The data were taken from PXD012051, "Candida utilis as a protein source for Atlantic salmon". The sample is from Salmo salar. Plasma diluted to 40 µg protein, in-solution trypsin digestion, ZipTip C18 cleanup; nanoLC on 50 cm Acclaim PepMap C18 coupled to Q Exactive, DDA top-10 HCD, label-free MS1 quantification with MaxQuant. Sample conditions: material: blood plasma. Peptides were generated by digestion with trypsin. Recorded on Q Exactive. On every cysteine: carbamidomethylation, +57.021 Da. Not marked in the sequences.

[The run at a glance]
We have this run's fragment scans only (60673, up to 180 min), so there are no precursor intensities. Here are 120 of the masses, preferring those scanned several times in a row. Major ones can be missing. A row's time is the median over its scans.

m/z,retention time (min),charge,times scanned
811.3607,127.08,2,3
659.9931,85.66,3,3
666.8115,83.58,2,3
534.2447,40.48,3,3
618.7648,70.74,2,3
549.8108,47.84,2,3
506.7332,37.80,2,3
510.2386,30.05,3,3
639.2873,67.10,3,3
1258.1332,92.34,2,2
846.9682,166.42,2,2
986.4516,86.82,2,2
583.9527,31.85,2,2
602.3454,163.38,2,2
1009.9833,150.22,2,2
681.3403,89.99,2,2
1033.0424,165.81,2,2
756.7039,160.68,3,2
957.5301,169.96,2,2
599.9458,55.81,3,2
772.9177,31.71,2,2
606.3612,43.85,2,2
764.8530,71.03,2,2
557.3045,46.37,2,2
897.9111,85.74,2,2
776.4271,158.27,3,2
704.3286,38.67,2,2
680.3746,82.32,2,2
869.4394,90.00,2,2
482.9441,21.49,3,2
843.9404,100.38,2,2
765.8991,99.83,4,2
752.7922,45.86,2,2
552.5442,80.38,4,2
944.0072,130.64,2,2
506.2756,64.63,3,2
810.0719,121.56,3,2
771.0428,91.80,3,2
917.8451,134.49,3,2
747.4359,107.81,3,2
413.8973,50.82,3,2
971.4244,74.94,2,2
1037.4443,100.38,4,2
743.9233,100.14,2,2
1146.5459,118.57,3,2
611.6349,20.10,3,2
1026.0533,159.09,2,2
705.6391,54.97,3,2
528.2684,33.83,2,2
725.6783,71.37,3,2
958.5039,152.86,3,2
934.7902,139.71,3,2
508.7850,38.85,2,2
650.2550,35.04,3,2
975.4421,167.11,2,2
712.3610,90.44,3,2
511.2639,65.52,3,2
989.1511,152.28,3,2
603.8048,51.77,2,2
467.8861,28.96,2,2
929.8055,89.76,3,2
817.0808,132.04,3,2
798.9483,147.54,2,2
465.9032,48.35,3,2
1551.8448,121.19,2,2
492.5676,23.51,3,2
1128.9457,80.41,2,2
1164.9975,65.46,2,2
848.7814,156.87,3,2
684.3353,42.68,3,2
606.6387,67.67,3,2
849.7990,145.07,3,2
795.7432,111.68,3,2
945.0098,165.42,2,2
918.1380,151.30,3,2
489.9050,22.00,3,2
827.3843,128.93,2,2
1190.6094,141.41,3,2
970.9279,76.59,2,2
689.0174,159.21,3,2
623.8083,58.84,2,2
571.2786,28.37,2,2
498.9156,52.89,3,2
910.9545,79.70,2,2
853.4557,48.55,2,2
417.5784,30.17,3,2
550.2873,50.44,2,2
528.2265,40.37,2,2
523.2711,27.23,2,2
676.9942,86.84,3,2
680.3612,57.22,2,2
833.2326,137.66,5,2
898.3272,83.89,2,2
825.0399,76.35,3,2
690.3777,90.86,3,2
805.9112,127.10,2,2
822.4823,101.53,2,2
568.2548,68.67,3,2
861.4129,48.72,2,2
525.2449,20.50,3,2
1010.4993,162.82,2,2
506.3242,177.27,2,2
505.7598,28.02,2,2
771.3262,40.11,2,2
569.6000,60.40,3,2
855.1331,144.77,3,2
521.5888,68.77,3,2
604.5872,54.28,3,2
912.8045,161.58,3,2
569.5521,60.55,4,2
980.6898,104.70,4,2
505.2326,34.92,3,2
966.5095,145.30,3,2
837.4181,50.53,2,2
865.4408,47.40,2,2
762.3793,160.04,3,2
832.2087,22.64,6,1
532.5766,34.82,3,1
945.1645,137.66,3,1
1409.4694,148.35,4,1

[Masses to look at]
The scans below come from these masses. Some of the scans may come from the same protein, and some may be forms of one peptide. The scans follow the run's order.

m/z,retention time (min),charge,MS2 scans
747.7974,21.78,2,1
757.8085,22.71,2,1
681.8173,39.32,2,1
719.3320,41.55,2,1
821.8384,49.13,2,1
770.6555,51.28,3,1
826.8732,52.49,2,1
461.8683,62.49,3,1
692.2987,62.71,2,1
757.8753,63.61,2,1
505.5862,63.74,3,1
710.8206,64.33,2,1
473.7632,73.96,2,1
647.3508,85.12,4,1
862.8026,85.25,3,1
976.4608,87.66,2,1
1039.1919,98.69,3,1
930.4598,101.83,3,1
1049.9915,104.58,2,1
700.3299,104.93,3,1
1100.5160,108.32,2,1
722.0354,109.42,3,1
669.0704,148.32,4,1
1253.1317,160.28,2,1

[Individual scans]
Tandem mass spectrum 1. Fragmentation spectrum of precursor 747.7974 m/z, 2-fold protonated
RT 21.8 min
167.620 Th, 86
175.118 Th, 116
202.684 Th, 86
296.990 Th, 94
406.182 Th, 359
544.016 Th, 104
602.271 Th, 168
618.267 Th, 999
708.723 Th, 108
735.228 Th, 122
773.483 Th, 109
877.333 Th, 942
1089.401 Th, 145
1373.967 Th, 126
Peak annotations:
175.118  y1
406.182  y3
602.271  b5
618.267  y5
877.333  b7
1089.401  b9
Match: GRLCDCDPDCAR [fairly confident]

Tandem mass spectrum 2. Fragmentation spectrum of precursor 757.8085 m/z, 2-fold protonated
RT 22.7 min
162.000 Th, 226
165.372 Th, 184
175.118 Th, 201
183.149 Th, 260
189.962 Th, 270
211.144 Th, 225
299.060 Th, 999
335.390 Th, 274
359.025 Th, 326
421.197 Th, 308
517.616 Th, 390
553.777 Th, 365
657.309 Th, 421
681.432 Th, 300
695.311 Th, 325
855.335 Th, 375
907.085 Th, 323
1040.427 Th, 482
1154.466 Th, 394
Peak annotations:
175.118  y1
695.311  y6
855.335  y7
1040.427  y9
1154.466  y10
Match: LSCNGQCGGEYNR [fairly confident]

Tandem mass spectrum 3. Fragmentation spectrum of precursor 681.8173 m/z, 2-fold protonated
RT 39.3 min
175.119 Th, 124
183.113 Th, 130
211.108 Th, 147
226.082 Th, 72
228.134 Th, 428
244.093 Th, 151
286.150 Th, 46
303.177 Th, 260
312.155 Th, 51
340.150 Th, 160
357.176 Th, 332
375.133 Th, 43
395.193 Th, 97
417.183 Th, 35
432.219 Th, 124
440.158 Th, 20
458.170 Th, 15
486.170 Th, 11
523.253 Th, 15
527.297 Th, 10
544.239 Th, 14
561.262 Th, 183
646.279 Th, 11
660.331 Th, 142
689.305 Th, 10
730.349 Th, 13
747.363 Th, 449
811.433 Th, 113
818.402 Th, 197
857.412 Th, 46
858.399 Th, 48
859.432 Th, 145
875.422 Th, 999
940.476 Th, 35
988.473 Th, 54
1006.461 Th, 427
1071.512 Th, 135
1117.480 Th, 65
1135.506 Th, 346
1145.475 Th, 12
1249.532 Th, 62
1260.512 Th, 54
Peak annotations:
175.119  y1
211.108  b2-NH3
226.082  internal NE-H2O
228.134  b2
244.093  internal NE
286.150  y2-NH3
303.177  y2
340.150  b3-NH3
357.176  b3
375.133  internal NEM
432.219  y3
544.239  y4-NH3
561.262  y4
660.331  y5
747.363  y6
818.402  y7
857.412  y8-H2O
858.399  y8-NH3
875.422  y8
1006.461  y9
1135.506  y10
Match: LNEMGASVEEQR [leaning]

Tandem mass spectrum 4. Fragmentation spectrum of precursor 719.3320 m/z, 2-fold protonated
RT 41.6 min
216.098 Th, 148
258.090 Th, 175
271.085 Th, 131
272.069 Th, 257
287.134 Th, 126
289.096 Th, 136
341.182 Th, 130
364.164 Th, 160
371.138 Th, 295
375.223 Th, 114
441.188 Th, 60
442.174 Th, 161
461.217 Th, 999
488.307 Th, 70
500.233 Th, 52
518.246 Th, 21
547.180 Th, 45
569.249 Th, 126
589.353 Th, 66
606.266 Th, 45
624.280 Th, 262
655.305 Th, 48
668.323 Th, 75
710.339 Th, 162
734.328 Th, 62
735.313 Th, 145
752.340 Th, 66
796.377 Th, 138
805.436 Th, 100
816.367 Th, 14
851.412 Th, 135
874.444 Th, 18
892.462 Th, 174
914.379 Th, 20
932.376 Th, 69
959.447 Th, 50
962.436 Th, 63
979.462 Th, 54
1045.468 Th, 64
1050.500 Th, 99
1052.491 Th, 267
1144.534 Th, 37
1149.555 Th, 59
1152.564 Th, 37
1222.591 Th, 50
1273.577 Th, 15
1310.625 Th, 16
Peak annotations:
258.090  internal PC
271.085  b2-H2O
272.069  b2-NH3
289.096  b2
364.164  y3
371.138  b3-NH3
441.188  b4-H2O
442.174  b4-NH3
461.217  y4
569.249  b5-H2O
624.280  y5
655.305  y11++
668.323  b6-H2O
735.313  y6-NH3
752.340  y6
796.377  b7-H2O
851.412  y7
959.447  b8-H2O
962.436  y8-NH3
979.462  y8
1050.500  y9
Match: QCVAQVQYPCGK [confident]

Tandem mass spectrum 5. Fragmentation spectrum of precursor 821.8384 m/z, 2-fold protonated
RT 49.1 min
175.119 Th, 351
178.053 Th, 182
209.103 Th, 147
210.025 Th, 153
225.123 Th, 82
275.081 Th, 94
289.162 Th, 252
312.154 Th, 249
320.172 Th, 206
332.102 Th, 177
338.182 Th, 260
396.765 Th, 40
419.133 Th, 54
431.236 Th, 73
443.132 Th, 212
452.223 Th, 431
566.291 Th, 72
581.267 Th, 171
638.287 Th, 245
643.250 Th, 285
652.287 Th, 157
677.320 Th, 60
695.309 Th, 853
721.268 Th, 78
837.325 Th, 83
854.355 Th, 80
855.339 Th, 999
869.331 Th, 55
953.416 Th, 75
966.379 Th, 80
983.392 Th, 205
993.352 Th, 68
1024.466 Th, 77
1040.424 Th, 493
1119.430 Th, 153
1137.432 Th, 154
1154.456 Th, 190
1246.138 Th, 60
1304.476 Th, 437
Against scan 2, the neutral mass is about 128.06 Da heavier. Shared peaks include that scan's y1, y6, y7, y9 and y10.
Peak annotations:
175.119  y1
225.123  b2-NH3
275.081  internal CN
289.162  y2
312.154  b3-NH3
332.102  internal CNG
419.133  internal SCNG
452.223  y3
581.267  y4
638.287  y5
643.250  b6-NH3
695.309  y6
837.325  y7-H2O
855.339  y7
966.379  y8-NH3
983.392  y8
1040.424  y9
1137.432  y10-NH3
1154.456  y10
Match: QLSCNGQCGGEYNR [confident]

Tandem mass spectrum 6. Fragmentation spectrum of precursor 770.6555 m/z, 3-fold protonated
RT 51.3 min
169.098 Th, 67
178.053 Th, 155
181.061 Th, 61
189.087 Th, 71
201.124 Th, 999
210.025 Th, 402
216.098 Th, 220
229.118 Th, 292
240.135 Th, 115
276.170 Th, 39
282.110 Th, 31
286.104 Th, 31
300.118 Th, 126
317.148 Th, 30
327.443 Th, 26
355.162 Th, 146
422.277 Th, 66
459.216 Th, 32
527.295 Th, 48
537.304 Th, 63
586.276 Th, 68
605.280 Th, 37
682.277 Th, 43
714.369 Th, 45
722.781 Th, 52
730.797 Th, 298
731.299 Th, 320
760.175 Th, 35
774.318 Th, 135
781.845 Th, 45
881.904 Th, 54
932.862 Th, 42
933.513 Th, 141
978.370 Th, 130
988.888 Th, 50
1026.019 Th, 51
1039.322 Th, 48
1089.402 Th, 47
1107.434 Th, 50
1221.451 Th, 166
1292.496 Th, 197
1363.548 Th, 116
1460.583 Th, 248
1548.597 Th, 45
Peak annotations: none made
Match: not identified

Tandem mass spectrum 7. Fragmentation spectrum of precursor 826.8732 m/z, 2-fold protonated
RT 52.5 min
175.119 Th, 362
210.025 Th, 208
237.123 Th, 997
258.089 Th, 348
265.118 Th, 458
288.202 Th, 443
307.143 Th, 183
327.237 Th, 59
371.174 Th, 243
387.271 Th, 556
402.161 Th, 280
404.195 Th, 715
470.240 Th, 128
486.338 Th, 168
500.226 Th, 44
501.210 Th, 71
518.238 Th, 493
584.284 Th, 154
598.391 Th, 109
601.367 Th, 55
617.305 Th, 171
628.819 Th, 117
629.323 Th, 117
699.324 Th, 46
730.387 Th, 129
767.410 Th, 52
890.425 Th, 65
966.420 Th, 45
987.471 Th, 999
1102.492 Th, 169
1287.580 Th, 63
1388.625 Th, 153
Peak annotations:
237.123  a2
258.089  internal PC
265.118  b2
307.143  y2
371.174  internal PCL
402.161  internal TGQD
404.195  y3
470.240  internal PCLV
500.226  y4-H2O
501.210  y4-NH3
518.238  y4
584.284  internal PCLVN
617.305  y5
730.387  y6
890.425  y7
987.471  y8
1102.492  y9
1287.580  y11
1388.625  y12
Match: TYTGQDPCLVNPCK [confident]

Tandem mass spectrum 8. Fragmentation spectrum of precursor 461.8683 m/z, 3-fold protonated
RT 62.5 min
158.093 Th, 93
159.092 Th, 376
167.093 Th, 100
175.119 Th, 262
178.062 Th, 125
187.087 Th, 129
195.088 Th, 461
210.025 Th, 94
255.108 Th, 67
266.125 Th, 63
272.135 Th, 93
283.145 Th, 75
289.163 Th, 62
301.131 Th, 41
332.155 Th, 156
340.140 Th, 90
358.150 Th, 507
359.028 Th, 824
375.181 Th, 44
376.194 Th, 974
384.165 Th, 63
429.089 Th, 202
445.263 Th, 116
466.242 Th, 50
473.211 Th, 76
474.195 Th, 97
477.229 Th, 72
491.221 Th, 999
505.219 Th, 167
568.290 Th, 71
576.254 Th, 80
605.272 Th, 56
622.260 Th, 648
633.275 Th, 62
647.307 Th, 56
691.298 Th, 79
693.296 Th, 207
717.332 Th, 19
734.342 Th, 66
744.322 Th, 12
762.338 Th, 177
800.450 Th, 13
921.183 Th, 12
Peak annotations:
158.093  y1-NH3
159.092  imm. W
167.093  a2
175.119  y1
195.088  b2
272.135  y2-NH3
289.163  y2
301.131  internal HY
340.140  b3-H2O
358.150  b3
376.194  y3
473.211  y4-H2O
474.195  y4-NH3
491.221  y4
505.219  b4
622.260  y5
691.298  b5
693.296  y6
734.342  a6
744.322  b6-H2O
762.338  b6
Match: GHYFWAMDSNR [confident]

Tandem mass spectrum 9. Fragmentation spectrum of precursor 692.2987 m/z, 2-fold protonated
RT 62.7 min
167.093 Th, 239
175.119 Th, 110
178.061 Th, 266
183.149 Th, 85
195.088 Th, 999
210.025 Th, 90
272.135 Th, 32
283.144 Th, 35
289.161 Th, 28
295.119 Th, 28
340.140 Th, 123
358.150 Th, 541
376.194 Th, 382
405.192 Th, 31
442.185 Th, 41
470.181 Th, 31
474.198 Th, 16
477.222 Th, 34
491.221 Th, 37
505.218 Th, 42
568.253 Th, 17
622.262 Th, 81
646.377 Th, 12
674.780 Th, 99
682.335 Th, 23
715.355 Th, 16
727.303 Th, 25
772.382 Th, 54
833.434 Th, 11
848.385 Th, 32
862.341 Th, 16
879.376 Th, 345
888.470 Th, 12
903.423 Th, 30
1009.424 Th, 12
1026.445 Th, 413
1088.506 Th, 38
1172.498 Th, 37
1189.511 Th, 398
The same neutral mass as scan 8, at another charge and at about the same time. The peaks in common include that scan's b2, b3, b4, y1, y2, y3, y4 and y5.
Peak annotations:
167.093  a2
175.119  y1
195.088  b2
272.135  y2-NH3
289.161  y2
340.140  b3-H2O
358.150  b3
376.194  y3
405.192  internal FWA
474.198  y4-NH3
477.222  a4
491.221  y4
505.218  b4
568.253  internal YFWA
622.262  y5
879.376  y7
1009.424  y8-NH3
1026.445  y8
1189.511  y9
Match: GHYFWAMDSNR [confident]

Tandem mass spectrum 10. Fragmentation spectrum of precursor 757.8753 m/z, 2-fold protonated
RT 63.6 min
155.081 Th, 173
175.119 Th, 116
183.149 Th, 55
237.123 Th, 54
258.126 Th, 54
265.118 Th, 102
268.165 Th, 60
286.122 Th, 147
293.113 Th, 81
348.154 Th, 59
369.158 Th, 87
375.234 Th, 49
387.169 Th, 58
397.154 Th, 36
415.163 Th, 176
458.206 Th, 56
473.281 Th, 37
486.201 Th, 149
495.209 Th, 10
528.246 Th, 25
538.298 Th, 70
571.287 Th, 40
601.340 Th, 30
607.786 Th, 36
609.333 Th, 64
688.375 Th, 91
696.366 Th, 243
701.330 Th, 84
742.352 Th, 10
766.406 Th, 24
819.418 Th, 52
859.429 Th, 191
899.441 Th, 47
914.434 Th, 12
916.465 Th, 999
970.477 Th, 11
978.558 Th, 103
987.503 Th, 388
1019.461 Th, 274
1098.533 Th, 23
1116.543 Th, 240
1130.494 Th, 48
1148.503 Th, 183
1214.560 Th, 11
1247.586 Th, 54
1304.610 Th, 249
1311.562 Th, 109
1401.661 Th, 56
Peak annotations:
155.081  internal PG
175.119  y1
183.149  a2
268.165  b3
286.122  internal PGM
387.169  internal APMS
415.163  internal PGME
473.281  y4
486.201  internal PGMEA
528.246  b5
601.340  y5
688.375  y6
701.330  y13++
819.418  y7
899.441  y8-NH3
916.465  y8
970.477  y9-NH3
987.503  y9
1098.533  y10-H2O
1116.543  y10
1247.586  y11
1304.610  y12
1401.661  y13
Match: IPGMEAPMSQAQVR [confident]

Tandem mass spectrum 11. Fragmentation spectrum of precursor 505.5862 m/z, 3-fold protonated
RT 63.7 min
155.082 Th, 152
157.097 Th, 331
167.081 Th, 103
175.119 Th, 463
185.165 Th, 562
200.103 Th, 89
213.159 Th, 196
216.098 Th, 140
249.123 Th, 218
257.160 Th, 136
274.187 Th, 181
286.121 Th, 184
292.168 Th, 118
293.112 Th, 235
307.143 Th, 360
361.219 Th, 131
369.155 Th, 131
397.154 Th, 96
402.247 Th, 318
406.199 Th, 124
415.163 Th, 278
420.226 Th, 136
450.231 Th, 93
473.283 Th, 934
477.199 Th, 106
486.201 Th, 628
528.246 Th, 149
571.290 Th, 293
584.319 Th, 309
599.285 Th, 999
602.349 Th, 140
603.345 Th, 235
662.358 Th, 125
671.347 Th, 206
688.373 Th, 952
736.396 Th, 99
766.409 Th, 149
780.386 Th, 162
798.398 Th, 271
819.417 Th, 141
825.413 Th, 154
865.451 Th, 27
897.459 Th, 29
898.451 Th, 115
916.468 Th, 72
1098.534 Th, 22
Same neutral mass as scan 10, in a different charge state and at about the same time. The peaks in common include scan 10's b5, y1, y4, y6, y7 and y8.
Peak annotations:
155.082  internal PG
175.119  y1
200.103  internal QA
216.098  internal SQ
257.160  y2-NH3
274.187  y2
286.121  internal PGM
402.247  y3
415.163  internal PGME
473.283  y4
486.201  internal PGMEA
528.246  b5
571.290  a6
584.319  y5-NH3
599.285  b6
671.347  y6-NH3
688.373  y6
819.417  y7
898.451  y8-H2O
916.468  y8
1098.534  y10-H2O
Match: IPGMEAPMSQAQVR [confident]

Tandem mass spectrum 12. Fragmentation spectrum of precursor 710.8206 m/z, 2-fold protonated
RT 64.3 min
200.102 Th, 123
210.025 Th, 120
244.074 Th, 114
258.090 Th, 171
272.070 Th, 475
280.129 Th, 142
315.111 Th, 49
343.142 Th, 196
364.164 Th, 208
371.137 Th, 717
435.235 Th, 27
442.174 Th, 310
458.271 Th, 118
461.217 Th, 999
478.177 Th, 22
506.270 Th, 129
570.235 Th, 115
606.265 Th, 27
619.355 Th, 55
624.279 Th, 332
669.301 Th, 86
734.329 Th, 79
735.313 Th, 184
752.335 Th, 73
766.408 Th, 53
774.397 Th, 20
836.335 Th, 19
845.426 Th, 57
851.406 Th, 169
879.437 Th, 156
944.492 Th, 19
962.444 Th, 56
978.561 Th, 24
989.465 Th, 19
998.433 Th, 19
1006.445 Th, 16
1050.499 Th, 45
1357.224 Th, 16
Against scan 4, the neutral mass is about 17.02 Da lighter. The peaks in common include scan 4's y3, y4, y5, y6, y7 and y9. Moved by the same mass: that scan's b2 to 272.070.
Peak annotations:
200.102  internal AQ
244.074  a2
258.090  internal PC
272.070  b2
315.111  internal PCG
343.142  a3
364.164  y3
371.137  b3
442.174  b4
461.217  y4
478.177  internal YPCG
570.235  b5
624.279  y5
669.301  b6
735.313  y6-NH3
752.335  y6
851.406  y7
962.444  y8-NH3
1050.499  y9
Match: (pyro)-QCVAQVQYPCGK [confident]

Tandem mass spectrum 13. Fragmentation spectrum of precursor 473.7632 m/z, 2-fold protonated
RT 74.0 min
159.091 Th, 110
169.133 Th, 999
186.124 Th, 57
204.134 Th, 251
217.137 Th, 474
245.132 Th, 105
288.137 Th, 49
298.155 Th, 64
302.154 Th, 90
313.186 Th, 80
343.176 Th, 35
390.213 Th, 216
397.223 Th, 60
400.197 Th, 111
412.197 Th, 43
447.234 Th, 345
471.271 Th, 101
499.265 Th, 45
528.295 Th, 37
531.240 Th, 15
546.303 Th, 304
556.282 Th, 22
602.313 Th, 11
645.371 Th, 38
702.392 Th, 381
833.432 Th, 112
Peak annotations:
159.091  imm. W
186.124  y2-H2O
204.134  y2
217.137  a2
245.132  b2
288.137  internal MGV
302.154  b3
313.186  internal GVVG
343.176  internal VGW
390.213  y3
400.197  internal VGWG
447.234  y4
546.303  y5
645.371  y6
702.392  y7
833.432  y8
Match: LMGVVGWGK [confident]

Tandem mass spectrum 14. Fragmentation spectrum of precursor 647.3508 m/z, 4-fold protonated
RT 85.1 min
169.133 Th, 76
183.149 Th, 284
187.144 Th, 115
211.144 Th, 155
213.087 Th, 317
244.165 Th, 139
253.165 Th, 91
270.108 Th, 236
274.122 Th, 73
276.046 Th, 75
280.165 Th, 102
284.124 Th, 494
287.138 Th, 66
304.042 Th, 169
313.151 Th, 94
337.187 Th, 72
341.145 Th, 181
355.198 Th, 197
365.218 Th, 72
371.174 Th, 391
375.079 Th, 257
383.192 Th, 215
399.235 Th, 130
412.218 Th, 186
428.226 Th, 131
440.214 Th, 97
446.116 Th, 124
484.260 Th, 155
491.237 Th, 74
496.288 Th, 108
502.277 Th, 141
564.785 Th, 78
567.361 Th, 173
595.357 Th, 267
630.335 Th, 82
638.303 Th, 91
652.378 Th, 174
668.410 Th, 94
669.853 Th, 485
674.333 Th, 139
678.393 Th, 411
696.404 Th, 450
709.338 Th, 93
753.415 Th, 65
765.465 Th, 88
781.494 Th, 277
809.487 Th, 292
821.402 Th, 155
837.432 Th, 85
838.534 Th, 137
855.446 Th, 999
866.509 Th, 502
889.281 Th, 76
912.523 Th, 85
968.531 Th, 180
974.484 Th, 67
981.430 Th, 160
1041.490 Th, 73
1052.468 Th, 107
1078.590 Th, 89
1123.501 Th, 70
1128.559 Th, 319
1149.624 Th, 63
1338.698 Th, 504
Peak annotations:
183.149  internal PI-CO
211.144  internal PI
213.087  internal PD
253.165  b2-NH3
270.108  internal GPD
274.122  internal IC
284.124  internal PDA
341.145  internal GPDA
365.218  y3
371.174  internal PIC
383.192  internal LGPD
399.235  b3
428.226  y7++
484.260  internal PICL
491.237  internal PQQH
496.288  b4
502.277  y4
564.785  y9++
567.361  a5
595.357  b5
630.335  y5
638.303  internal PQQHF
668.410  a6
669.853  y11++
678.393  b6-H2O
696.404  b6
709.338  internal PQQHFA
781.494  a7
809.487  b7
855.446  y7
866.509  b8
968.531  y8
1078.590  b10
1128.559  y9
1149.624  b11
1338.698  y11
Match: LREPVTLGPDAVPICLPQQHFAK [confident]

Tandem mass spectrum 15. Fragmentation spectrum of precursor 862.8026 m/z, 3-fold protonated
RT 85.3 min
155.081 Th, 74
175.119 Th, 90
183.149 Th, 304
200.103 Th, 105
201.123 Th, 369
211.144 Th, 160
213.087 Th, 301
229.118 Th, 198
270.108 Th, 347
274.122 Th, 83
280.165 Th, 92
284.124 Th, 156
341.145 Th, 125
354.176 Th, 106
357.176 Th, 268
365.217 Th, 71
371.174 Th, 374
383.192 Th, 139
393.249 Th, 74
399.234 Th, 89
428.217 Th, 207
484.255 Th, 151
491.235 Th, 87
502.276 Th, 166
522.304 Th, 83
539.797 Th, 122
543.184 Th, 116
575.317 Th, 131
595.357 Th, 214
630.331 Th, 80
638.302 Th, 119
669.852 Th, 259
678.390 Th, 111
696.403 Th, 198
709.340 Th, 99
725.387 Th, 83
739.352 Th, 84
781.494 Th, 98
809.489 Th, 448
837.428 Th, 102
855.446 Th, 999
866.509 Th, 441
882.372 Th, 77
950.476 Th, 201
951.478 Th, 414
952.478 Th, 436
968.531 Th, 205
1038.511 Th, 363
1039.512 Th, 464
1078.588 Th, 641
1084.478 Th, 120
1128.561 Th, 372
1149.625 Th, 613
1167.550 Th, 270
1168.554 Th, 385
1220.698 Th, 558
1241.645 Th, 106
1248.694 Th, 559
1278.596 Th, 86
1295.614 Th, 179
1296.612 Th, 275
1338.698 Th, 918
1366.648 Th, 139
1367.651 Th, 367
The same neutral mass as scan 14, at another charge and at about the same time. Shared peaks include that scan's y3, y4, y5, y7, y8, y9, y11 and y11++.
Peak annotations:
155.081  internal GP
183.149  internal PI-CO
201.123  y2-NH3
211.144  internal PI
213.087  internal PD
270.108  internal GPD
274.122  internal IC
284.124  internal PDA
341.145  internal GPDA
354.176  internal PQQ
365.217  y3
371.174  internal PIC
383.192  internal LGPD
399.234  b3
484.255  internal PICL
491.235  internal PQQH
502.276  y4
539.797  b10++
575.317  b11++
595.357  b5
630.331  y5
638.302  internal PQQHF
669.852  y11++
678.390  b6-H2O
696.403  b6
709.340  internal PQQHFA
781.494  a7
809.489  b7
855.446  y7
866.509  b8
968.531  y8
1078.588  b10
1128.561  y9
1149.625  b11
1220.698  a12
1241.645  y10
1248.694  b12
1338.698  y11
Match: LREPVTLGPDAVPICLPQQHFAK [confident]
Probable co-eluting peptide: DLQAQESPEAMAYLR, 2+, precursor 861.41. Ions: y1 175.119, b2 229.118, b3 357.176, b4 428.217, y4 522.304, y8 950.476

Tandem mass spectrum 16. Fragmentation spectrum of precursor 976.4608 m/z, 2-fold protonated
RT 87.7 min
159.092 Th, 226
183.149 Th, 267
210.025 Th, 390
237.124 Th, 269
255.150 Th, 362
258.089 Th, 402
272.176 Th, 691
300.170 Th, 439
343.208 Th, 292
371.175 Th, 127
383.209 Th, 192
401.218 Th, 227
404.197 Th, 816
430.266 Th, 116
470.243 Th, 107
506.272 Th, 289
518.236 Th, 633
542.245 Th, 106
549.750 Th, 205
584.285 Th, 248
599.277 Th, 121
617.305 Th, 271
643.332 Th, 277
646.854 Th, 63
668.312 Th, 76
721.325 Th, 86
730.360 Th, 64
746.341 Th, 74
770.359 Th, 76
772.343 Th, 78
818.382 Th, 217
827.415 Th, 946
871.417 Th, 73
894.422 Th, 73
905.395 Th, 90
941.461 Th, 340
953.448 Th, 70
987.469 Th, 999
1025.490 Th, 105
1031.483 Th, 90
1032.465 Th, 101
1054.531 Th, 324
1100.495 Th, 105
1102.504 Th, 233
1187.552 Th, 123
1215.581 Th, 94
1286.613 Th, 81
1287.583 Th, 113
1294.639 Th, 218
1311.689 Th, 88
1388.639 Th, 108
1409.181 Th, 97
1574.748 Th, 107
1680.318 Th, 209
Against scan 7, this peptide measures about 299.18 Da heavier. Shared peaks include that scan's y3, y4, y5, y8, y9, y11 and y12.
Peak annotations:
159.092  imm. W
272.176  a2
300.170  b2
371.175  internal PCL
383.209  b3-H2O
401.218  b3
404.197  y3
470.243  internal PCLV
518.236  y4
584.285  internal PCLVN
617.305  y5
987.469  y8
1102.504  y9
1287.583  y11
1388.639  y12
Match: WLTYTGQDPCLVNPCK [confident]

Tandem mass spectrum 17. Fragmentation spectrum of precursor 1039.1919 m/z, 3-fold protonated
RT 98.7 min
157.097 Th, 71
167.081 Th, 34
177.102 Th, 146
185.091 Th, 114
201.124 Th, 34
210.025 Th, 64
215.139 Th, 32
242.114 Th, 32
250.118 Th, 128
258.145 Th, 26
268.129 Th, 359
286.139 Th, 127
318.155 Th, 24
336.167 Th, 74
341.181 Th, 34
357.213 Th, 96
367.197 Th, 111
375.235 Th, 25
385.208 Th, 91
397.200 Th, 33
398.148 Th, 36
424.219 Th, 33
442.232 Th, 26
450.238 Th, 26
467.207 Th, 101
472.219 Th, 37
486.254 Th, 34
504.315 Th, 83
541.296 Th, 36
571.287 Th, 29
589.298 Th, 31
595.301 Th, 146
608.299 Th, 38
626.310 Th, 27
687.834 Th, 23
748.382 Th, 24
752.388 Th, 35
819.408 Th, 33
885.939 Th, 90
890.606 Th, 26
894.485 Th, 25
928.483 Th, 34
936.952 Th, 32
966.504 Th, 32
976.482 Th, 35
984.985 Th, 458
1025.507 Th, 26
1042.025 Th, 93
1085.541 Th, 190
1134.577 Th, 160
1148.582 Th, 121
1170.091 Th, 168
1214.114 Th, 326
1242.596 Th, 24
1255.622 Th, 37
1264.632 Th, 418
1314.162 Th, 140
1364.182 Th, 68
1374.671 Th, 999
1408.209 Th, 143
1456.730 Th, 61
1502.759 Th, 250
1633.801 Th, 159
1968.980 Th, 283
Peak annotations:
157.097  internal PS-CO
167.081  internal PS-H2O
177.102  a2
185.091  internal PS
201.124  internal TV
258.145  internal SAV
268.129  internal PST-H2O
286.139  internal PST
318.155  internal PTH-H2O
336.167  internal PTH
375.235  y3
385.208  internal PSTV
397.200  internal HMK
467.207  internal PTHM
472.219  b5-H2O
486.254  internal PSTVT
571.287  b6-H2O
589.298  b6
595.301  internal PTHMK
687.834  y11++
885.939  y14++
928.483  y7
976.482  y16-NH3++
984.985  y16++
1085.541  b21-H2O++
1134.577  y19++
1148.582  y9
1170.091  y20++
1255.622  y22-NH3++
1364.182  y24++
1374.671  y11
1502.759  y12
1633.801  y13
1968.980  y16
Match: GFPSTVTSAVSIPTHMKPEGYNYYLLSR [fairly confident]

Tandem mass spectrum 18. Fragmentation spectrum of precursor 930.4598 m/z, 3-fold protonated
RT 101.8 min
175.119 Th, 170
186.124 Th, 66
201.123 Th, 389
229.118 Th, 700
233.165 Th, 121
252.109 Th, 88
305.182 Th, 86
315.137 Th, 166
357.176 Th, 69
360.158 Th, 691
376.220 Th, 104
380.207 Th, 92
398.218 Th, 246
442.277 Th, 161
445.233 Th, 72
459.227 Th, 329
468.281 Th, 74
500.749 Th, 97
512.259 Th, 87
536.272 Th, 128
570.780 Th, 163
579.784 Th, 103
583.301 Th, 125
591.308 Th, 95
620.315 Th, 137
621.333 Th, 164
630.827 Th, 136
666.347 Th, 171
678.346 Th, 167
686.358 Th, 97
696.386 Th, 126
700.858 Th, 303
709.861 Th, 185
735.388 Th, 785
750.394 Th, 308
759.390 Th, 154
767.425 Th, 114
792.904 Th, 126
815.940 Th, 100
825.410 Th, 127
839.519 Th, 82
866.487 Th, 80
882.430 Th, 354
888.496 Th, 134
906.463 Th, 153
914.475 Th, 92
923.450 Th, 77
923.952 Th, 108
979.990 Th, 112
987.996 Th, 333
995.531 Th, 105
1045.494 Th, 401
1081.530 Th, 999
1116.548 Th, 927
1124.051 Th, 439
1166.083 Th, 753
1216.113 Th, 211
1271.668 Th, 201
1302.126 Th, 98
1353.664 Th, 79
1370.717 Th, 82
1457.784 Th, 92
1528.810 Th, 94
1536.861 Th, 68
Peak annotations:
175.119  y1
201.123  a2
229.118  b2
357.176  internal VAGE
360.158  b3
442.277  y4
459.227  b4
621.333  y11++
686.358  b7
735.388  y13++
792.904  y14++
839.519  y7
906.463  y16++
987.996  y17++
1116.548  y20++
1166.083  y21++
1353.664  y12-NH3
Match: DLMVVAGEYNIDVEEGSEQRIPVAR [confident]
Probable co-eluting peptide: FIHNALAVEHQASVIIYGFSSQASAK, 3+, precursor 930.15. Ions: y3 305.182, y4 376.220, b3 398.218, b4 512.259, b5 583.301, y6 591.308, y7 678.346, b6 696.386, b7 767.425, y8 825.410, b8 866.487, y9 882.430, b9 995.531, y10 1045.494, y12 1271.668, y15 1528.810

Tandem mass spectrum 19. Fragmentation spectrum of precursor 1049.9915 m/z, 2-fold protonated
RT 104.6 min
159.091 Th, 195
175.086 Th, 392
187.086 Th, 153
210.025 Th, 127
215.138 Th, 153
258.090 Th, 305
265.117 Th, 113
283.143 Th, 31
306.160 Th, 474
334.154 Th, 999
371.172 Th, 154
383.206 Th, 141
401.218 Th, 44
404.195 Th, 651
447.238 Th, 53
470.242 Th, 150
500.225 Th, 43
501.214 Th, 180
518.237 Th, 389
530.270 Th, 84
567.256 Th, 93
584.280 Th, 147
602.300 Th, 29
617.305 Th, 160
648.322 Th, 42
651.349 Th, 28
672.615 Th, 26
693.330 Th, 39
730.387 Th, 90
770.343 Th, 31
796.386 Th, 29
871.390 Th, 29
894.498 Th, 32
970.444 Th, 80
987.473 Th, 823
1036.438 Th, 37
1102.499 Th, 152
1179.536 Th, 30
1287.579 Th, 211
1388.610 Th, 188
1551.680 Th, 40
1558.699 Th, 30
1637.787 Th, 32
Against scan 16, this peptide measures about 147.06 Da heavier. Recurring here: scan 16's y3, y4, y5, y8, y9 and y11. Moved by the same mass: that scan's b2 to 447.238 (b3 here).
Peak annotations:
159.091  imm. W
215.138  internal LT
258.090  internal PC
265.117  internal TY
306.160  a2
334.154  b2
371.172  internal PCL
383.206  internal WLT-H2O
401.218  internal WLT
404.195  y3
447.238  b3
470.242  internal PCLV
500.225  y4-H2O
501.214  y4-NH3
518.237  y4
530.270  b4-H2O
617.305  y5
693.330  b5-H2O
730.387  y6
970.444  y8-NH3
987.473  y8
1102.499  y9
1287.579  y11
1551.680  y13
Match: FWLTYTGQDPCLVNPCK [confident]

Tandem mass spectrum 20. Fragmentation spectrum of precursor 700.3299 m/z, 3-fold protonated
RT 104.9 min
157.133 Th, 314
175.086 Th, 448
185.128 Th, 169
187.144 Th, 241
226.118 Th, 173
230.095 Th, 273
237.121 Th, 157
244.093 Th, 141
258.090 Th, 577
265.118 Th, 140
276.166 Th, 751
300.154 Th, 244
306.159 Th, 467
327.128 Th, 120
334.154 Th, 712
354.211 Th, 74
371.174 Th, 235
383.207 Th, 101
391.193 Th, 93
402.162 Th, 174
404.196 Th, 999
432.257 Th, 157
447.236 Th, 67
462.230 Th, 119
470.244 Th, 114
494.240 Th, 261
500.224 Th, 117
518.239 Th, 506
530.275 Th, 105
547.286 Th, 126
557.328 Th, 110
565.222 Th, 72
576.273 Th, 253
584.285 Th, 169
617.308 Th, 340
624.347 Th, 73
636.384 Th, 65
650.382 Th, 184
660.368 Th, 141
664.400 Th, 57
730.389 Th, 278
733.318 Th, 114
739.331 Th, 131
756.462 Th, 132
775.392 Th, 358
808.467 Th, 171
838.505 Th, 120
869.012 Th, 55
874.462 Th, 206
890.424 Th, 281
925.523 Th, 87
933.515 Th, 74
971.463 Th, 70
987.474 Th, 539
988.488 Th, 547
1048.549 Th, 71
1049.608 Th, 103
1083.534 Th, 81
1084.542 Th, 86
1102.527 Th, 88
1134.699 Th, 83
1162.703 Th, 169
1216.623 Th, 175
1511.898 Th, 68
Same neutral mass as scan 19, at another charge and at about the same time. Recurring here: scan 19's b2, b3, y3, y4, y5, y6 and y8.
Peak annotations:
306.159  a2
334.154  b2
371.174  internal PCL
402.162  internal TGQD
404.196  y3
447.236  b3
470.244  internal PCLV
494.240  y8++
518.239  y4
530.275  b4-H2O
584.285  internal PCLVN
617.308  y5
730.389  y6
890.424  y7
987.474  y8
Match: FWLTYTGQDPCLVNPCK [confident]

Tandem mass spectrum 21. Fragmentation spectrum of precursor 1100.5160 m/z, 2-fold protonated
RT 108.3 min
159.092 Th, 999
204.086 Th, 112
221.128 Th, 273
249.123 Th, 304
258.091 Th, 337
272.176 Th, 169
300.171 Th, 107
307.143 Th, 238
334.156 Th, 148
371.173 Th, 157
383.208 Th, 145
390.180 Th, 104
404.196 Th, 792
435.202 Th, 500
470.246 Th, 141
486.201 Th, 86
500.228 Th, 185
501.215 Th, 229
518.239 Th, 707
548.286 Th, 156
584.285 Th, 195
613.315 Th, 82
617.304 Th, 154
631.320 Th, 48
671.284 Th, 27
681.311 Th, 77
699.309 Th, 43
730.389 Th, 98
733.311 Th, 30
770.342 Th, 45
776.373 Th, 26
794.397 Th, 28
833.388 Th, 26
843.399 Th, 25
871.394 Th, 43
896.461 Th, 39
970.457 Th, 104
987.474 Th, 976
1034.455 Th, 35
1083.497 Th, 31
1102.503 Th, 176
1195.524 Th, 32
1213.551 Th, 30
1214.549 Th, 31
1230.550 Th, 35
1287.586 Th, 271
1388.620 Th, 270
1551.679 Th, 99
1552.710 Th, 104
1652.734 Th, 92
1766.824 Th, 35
Relative to scan 19, the neutral mass is about 101.05 Da heavier. The peaks in common include scan 19's y3, y4, y5, y6, y8, y9, y11 and y13. Shifted by that mass: that scan's b2 to 435.202 (b3 here), b3 to 548.286 (b4 here).
Peak annotations:
159.092  imm. W
221.128  a2
249.123  b2
258.091  internal PC
272.176  internal WL-CO
300.171  internal WL
307.143  y2
334.156  internal FW
371.173  internal PCL
404.196  y3
435.202  b3
470.246  internal PCLV
486.201  internal DPCL
500.228  y4-H2O
501.215  y4-NH3
518.239  y4
548.286  b4
584.285  internal PCLVN
617.304  y5
631.320  b5-H2O
730.389  y6
794.397  b6-H2O
970.457  b8
987.474  y8
1102.503  y9
1195.524  b10-H2O
1213.551  b10
1214.549  b10 M+1
1230.550  y10
1287.586  y11
1388.620  y12
1551.679  y13
1652.734  y14
Match: TFWLTYTGQDPCLVNPCK [confident]

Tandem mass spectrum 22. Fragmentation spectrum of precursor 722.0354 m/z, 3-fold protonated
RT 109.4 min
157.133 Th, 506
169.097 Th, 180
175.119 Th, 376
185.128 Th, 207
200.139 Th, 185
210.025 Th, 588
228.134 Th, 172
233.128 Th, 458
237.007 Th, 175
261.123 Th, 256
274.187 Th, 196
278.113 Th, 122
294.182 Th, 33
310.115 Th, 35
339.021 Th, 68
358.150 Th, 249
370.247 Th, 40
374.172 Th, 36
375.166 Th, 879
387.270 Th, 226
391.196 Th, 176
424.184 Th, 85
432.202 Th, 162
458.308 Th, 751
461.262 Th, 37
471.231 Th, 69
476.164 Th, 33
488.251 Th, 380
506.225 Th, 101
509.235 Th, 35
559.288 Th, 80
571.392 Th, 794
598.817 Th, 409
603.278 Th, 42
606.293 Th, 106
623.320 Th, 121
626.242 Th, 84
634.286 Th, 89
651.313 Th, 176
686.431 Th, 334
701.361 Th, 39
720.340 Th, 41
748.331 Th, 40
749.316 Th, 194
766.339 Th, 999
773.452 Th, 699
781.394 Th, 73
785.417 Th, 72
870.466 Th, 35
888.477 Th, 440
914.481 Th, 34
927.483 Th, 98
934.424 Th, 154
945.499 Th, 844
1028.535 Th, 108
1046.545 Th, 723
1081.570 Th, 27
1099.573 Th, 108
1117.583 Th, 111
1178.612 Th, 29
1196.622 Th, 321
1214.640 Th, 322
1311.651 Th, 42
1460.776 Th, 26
Peak annotations:
157.133  a2
169.097  internal PA
175.119  y1
185.128  b2
200.139  internal NL-CO
228.134  internal NL
233.128  internal PY-CO
261.123  internal PY
274.187  y2
278.113  internal YN
370.247  y3-NH3
375.166  internal PYN
387.270  y3
391.196  internal YNL
458.308  y4
488.251  internal IPYN
506.225  internal NLYD
559.288  b5
571.392  y5
598.817  y12-H2O++
651.313  internal PYNLY
766.339  internal PYNLYD
773.452  y7
870.466  y8-H2O
888.477  y8
927.483  y9-H2O
945.499  y9
1028.535  y10-H2O
1046.545  y10
1099.573  y11-H2O
1117.583  y11
1196.622  y12-H2O
1214.640  y12
1311.651  y13-H2O
Match: AIPYNLYDPATGDSDIALVR [confident]

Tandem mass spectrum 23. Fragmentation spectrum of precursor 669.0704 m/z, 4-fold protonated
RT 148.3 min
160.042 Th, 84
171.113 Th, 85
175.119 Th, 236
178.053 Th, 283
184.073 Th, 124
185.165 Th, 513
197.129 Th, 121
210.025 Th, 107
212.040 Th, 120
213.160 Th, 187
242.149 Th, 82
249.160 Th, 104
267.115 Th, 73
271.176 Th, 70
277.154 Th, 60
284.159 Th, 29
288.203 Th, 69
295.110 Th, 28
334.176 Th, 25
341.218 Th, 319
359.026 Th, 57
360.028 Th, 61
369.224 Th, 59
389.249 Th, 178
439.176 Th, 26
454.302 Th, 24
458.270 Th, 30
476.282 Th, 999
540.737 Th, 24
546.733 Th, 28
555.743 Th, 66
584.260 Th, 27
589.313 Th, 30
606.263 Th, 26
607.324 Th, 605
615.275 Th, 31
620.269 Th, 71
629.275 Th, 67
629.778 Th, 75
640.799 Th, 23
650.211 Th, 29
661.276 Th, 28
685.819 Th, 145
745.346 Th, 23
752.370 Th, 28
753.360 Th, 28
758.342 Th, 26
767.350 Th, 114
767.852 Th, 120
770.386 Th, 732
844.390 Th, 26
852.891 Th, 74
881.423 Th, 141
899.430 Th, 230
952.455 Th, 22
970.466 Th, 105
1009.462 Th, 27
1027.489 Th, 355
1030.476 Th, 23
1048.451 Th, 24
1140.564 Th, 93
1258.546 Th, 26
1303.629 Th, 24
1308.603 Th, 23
Peak annotations:
175.119  y1
271.176  y2-NH3
288.203  y2
389.249  y3
584.260  b7
620.269  b14-H2O++
629.275  b14++
629.778  b14++ M+1
685.819  b15++
758.342  b9
899.430  b18++
1303.629  y10
1308.603  y24++
Match: GSSAGIQ(-nh3)SSSSTHSLRDRDWEGTLR [doubtful]

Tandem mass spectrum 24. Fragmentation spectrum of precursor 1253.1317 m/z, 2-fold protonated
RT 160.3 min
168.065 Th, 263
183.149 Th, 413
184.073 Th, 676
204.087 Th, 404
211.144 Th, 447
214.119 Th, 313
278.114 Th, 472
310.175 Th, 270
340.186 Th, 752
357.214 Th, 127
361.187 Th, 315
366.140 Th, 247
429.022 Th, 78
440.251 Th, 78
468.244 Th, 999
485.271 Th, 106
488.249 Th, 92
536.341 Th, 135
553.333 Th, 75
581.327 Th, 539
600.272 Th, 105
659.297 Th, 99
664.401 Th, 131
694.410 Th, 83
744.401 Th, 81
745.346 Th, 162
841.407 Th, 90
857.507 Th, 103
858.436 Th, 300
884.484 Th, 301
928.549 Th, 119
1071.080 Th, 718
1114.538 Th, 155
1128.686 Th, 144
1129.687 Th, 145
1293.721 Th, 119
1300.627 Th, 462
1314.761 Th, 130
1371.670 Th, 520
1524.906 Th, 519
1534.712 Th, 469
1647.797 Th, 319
Peak annotations:
278.114  b2
310.175  y2
340.186  internal PLE
468.244  internal PLEQ
488.249  b4
536.341  y4
581.327  internal PLEQL
600.272  b5-NH3
664.401  y5
694.410  internal PLEQLI
745.346  b6
841.407  b7-NH3
858.436  b7
884.484  y7
1114.538  y9
1300.627  y10
1371.670  y11
1534.712  y12
1647.797  y13
Match: YNPLEQLIYAWDDGYQILYK [fairly confident]

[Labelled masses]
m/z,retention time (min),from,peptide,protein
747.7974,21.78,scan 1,GRLCDCDPDCAR,Proteoglycan 4 isoform X1 (A0A1S3PA95)
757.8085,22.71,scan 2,LSCNGQCGGEYNR,Proteoglycan 4 isoform X1 (A0A1S3PA95)
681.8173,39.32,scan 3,LNEMGASVEEQR (uncertain),-
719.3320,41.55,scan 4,QCVAQVQYPCGK,f7i
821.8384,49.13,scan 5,QLSCNGQCGGEYNR,Proteoglycan 4 isoform X1 (A0A1S3PA95)
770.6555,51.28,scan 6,unknown,-
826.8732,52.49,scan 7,TYTGQDPCLVNPCK,f7i
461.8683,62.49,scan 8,GHYFWAMDSNR,Proteoglycan 4 isoform X1 (A0A1S3PA95)
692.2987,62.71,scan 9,GHYFWAMDSNR,Proteoglycan 4 isoform X1 (A0A1S3PA95)
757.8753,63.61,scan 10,IPGMEAPMSQAQVR,f7i
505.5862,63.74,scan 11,IPGMEAPMSQAQVR,f7i
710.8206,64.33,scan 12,(pyro)-QCVAQVQYPCGK,f7i
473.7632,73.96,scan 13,LMGVVGWGK,f7i
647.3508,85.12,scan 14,LREPVTLGPDAVPICLPQQHFAK,f7i
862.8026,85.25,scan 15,LREPVTLGPDAVPICLPQQHFAK,f7i
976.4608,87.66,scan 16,WLTYTGQDPCLVNPCK,f7i
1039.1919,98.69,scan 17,GFPSTVTSAVSIPTHMKPEGYNYYLLSR,Proteoglycan 4 isoform X1 (A0A1S3PA95)
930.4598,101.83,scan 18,DLMVVAGEYNIDVEEGSEQRIPVAR,f7i
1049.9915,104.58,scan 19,FWLTYTGQDPCLVNPCK,f7i
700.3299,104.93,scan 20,FWLTYTGQDPCLVNPCK,f7i
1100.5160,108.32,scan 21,TFWLTYTGQDPCLVNPCK,f7i
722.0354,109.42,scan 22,AIPYNLYDPATGDSDIALVR,f7i
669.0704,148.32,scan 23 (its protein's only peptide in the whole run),GSSAGIQ(-nh3)SSSSTHSLRDRDWEGTLR (only a guess),"ubiquitinyl hydrolase 1 (A0A1S3L5Z3), if the peptide is right (rests on one peptide)"
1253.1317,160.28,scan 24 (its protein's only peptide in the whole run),YNPLEQLIYAWDDGYQILYK,olfml3b (rests on one peptide)

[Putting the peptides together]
- Scans 1, 2, 5, 8, 9 and 17: 5 peptides of Proteoglycan 4 isoform X1 (LOC106584136, A0A1S3PA95). These scans cover residues 21-34, 75-86, 535-545 and 684-711 of its 756 residues.
- Scans 4, 7, 10, 11, 12, 13, 14, 15, 16, 18, 19, 20, 21 and 22: 10 peptides of Coagulation factor VIIi (f7i, A0ABM3D8P3). These scans cover residues 76-93, 162-187, 237-304 and 397-405 of its 480 residues.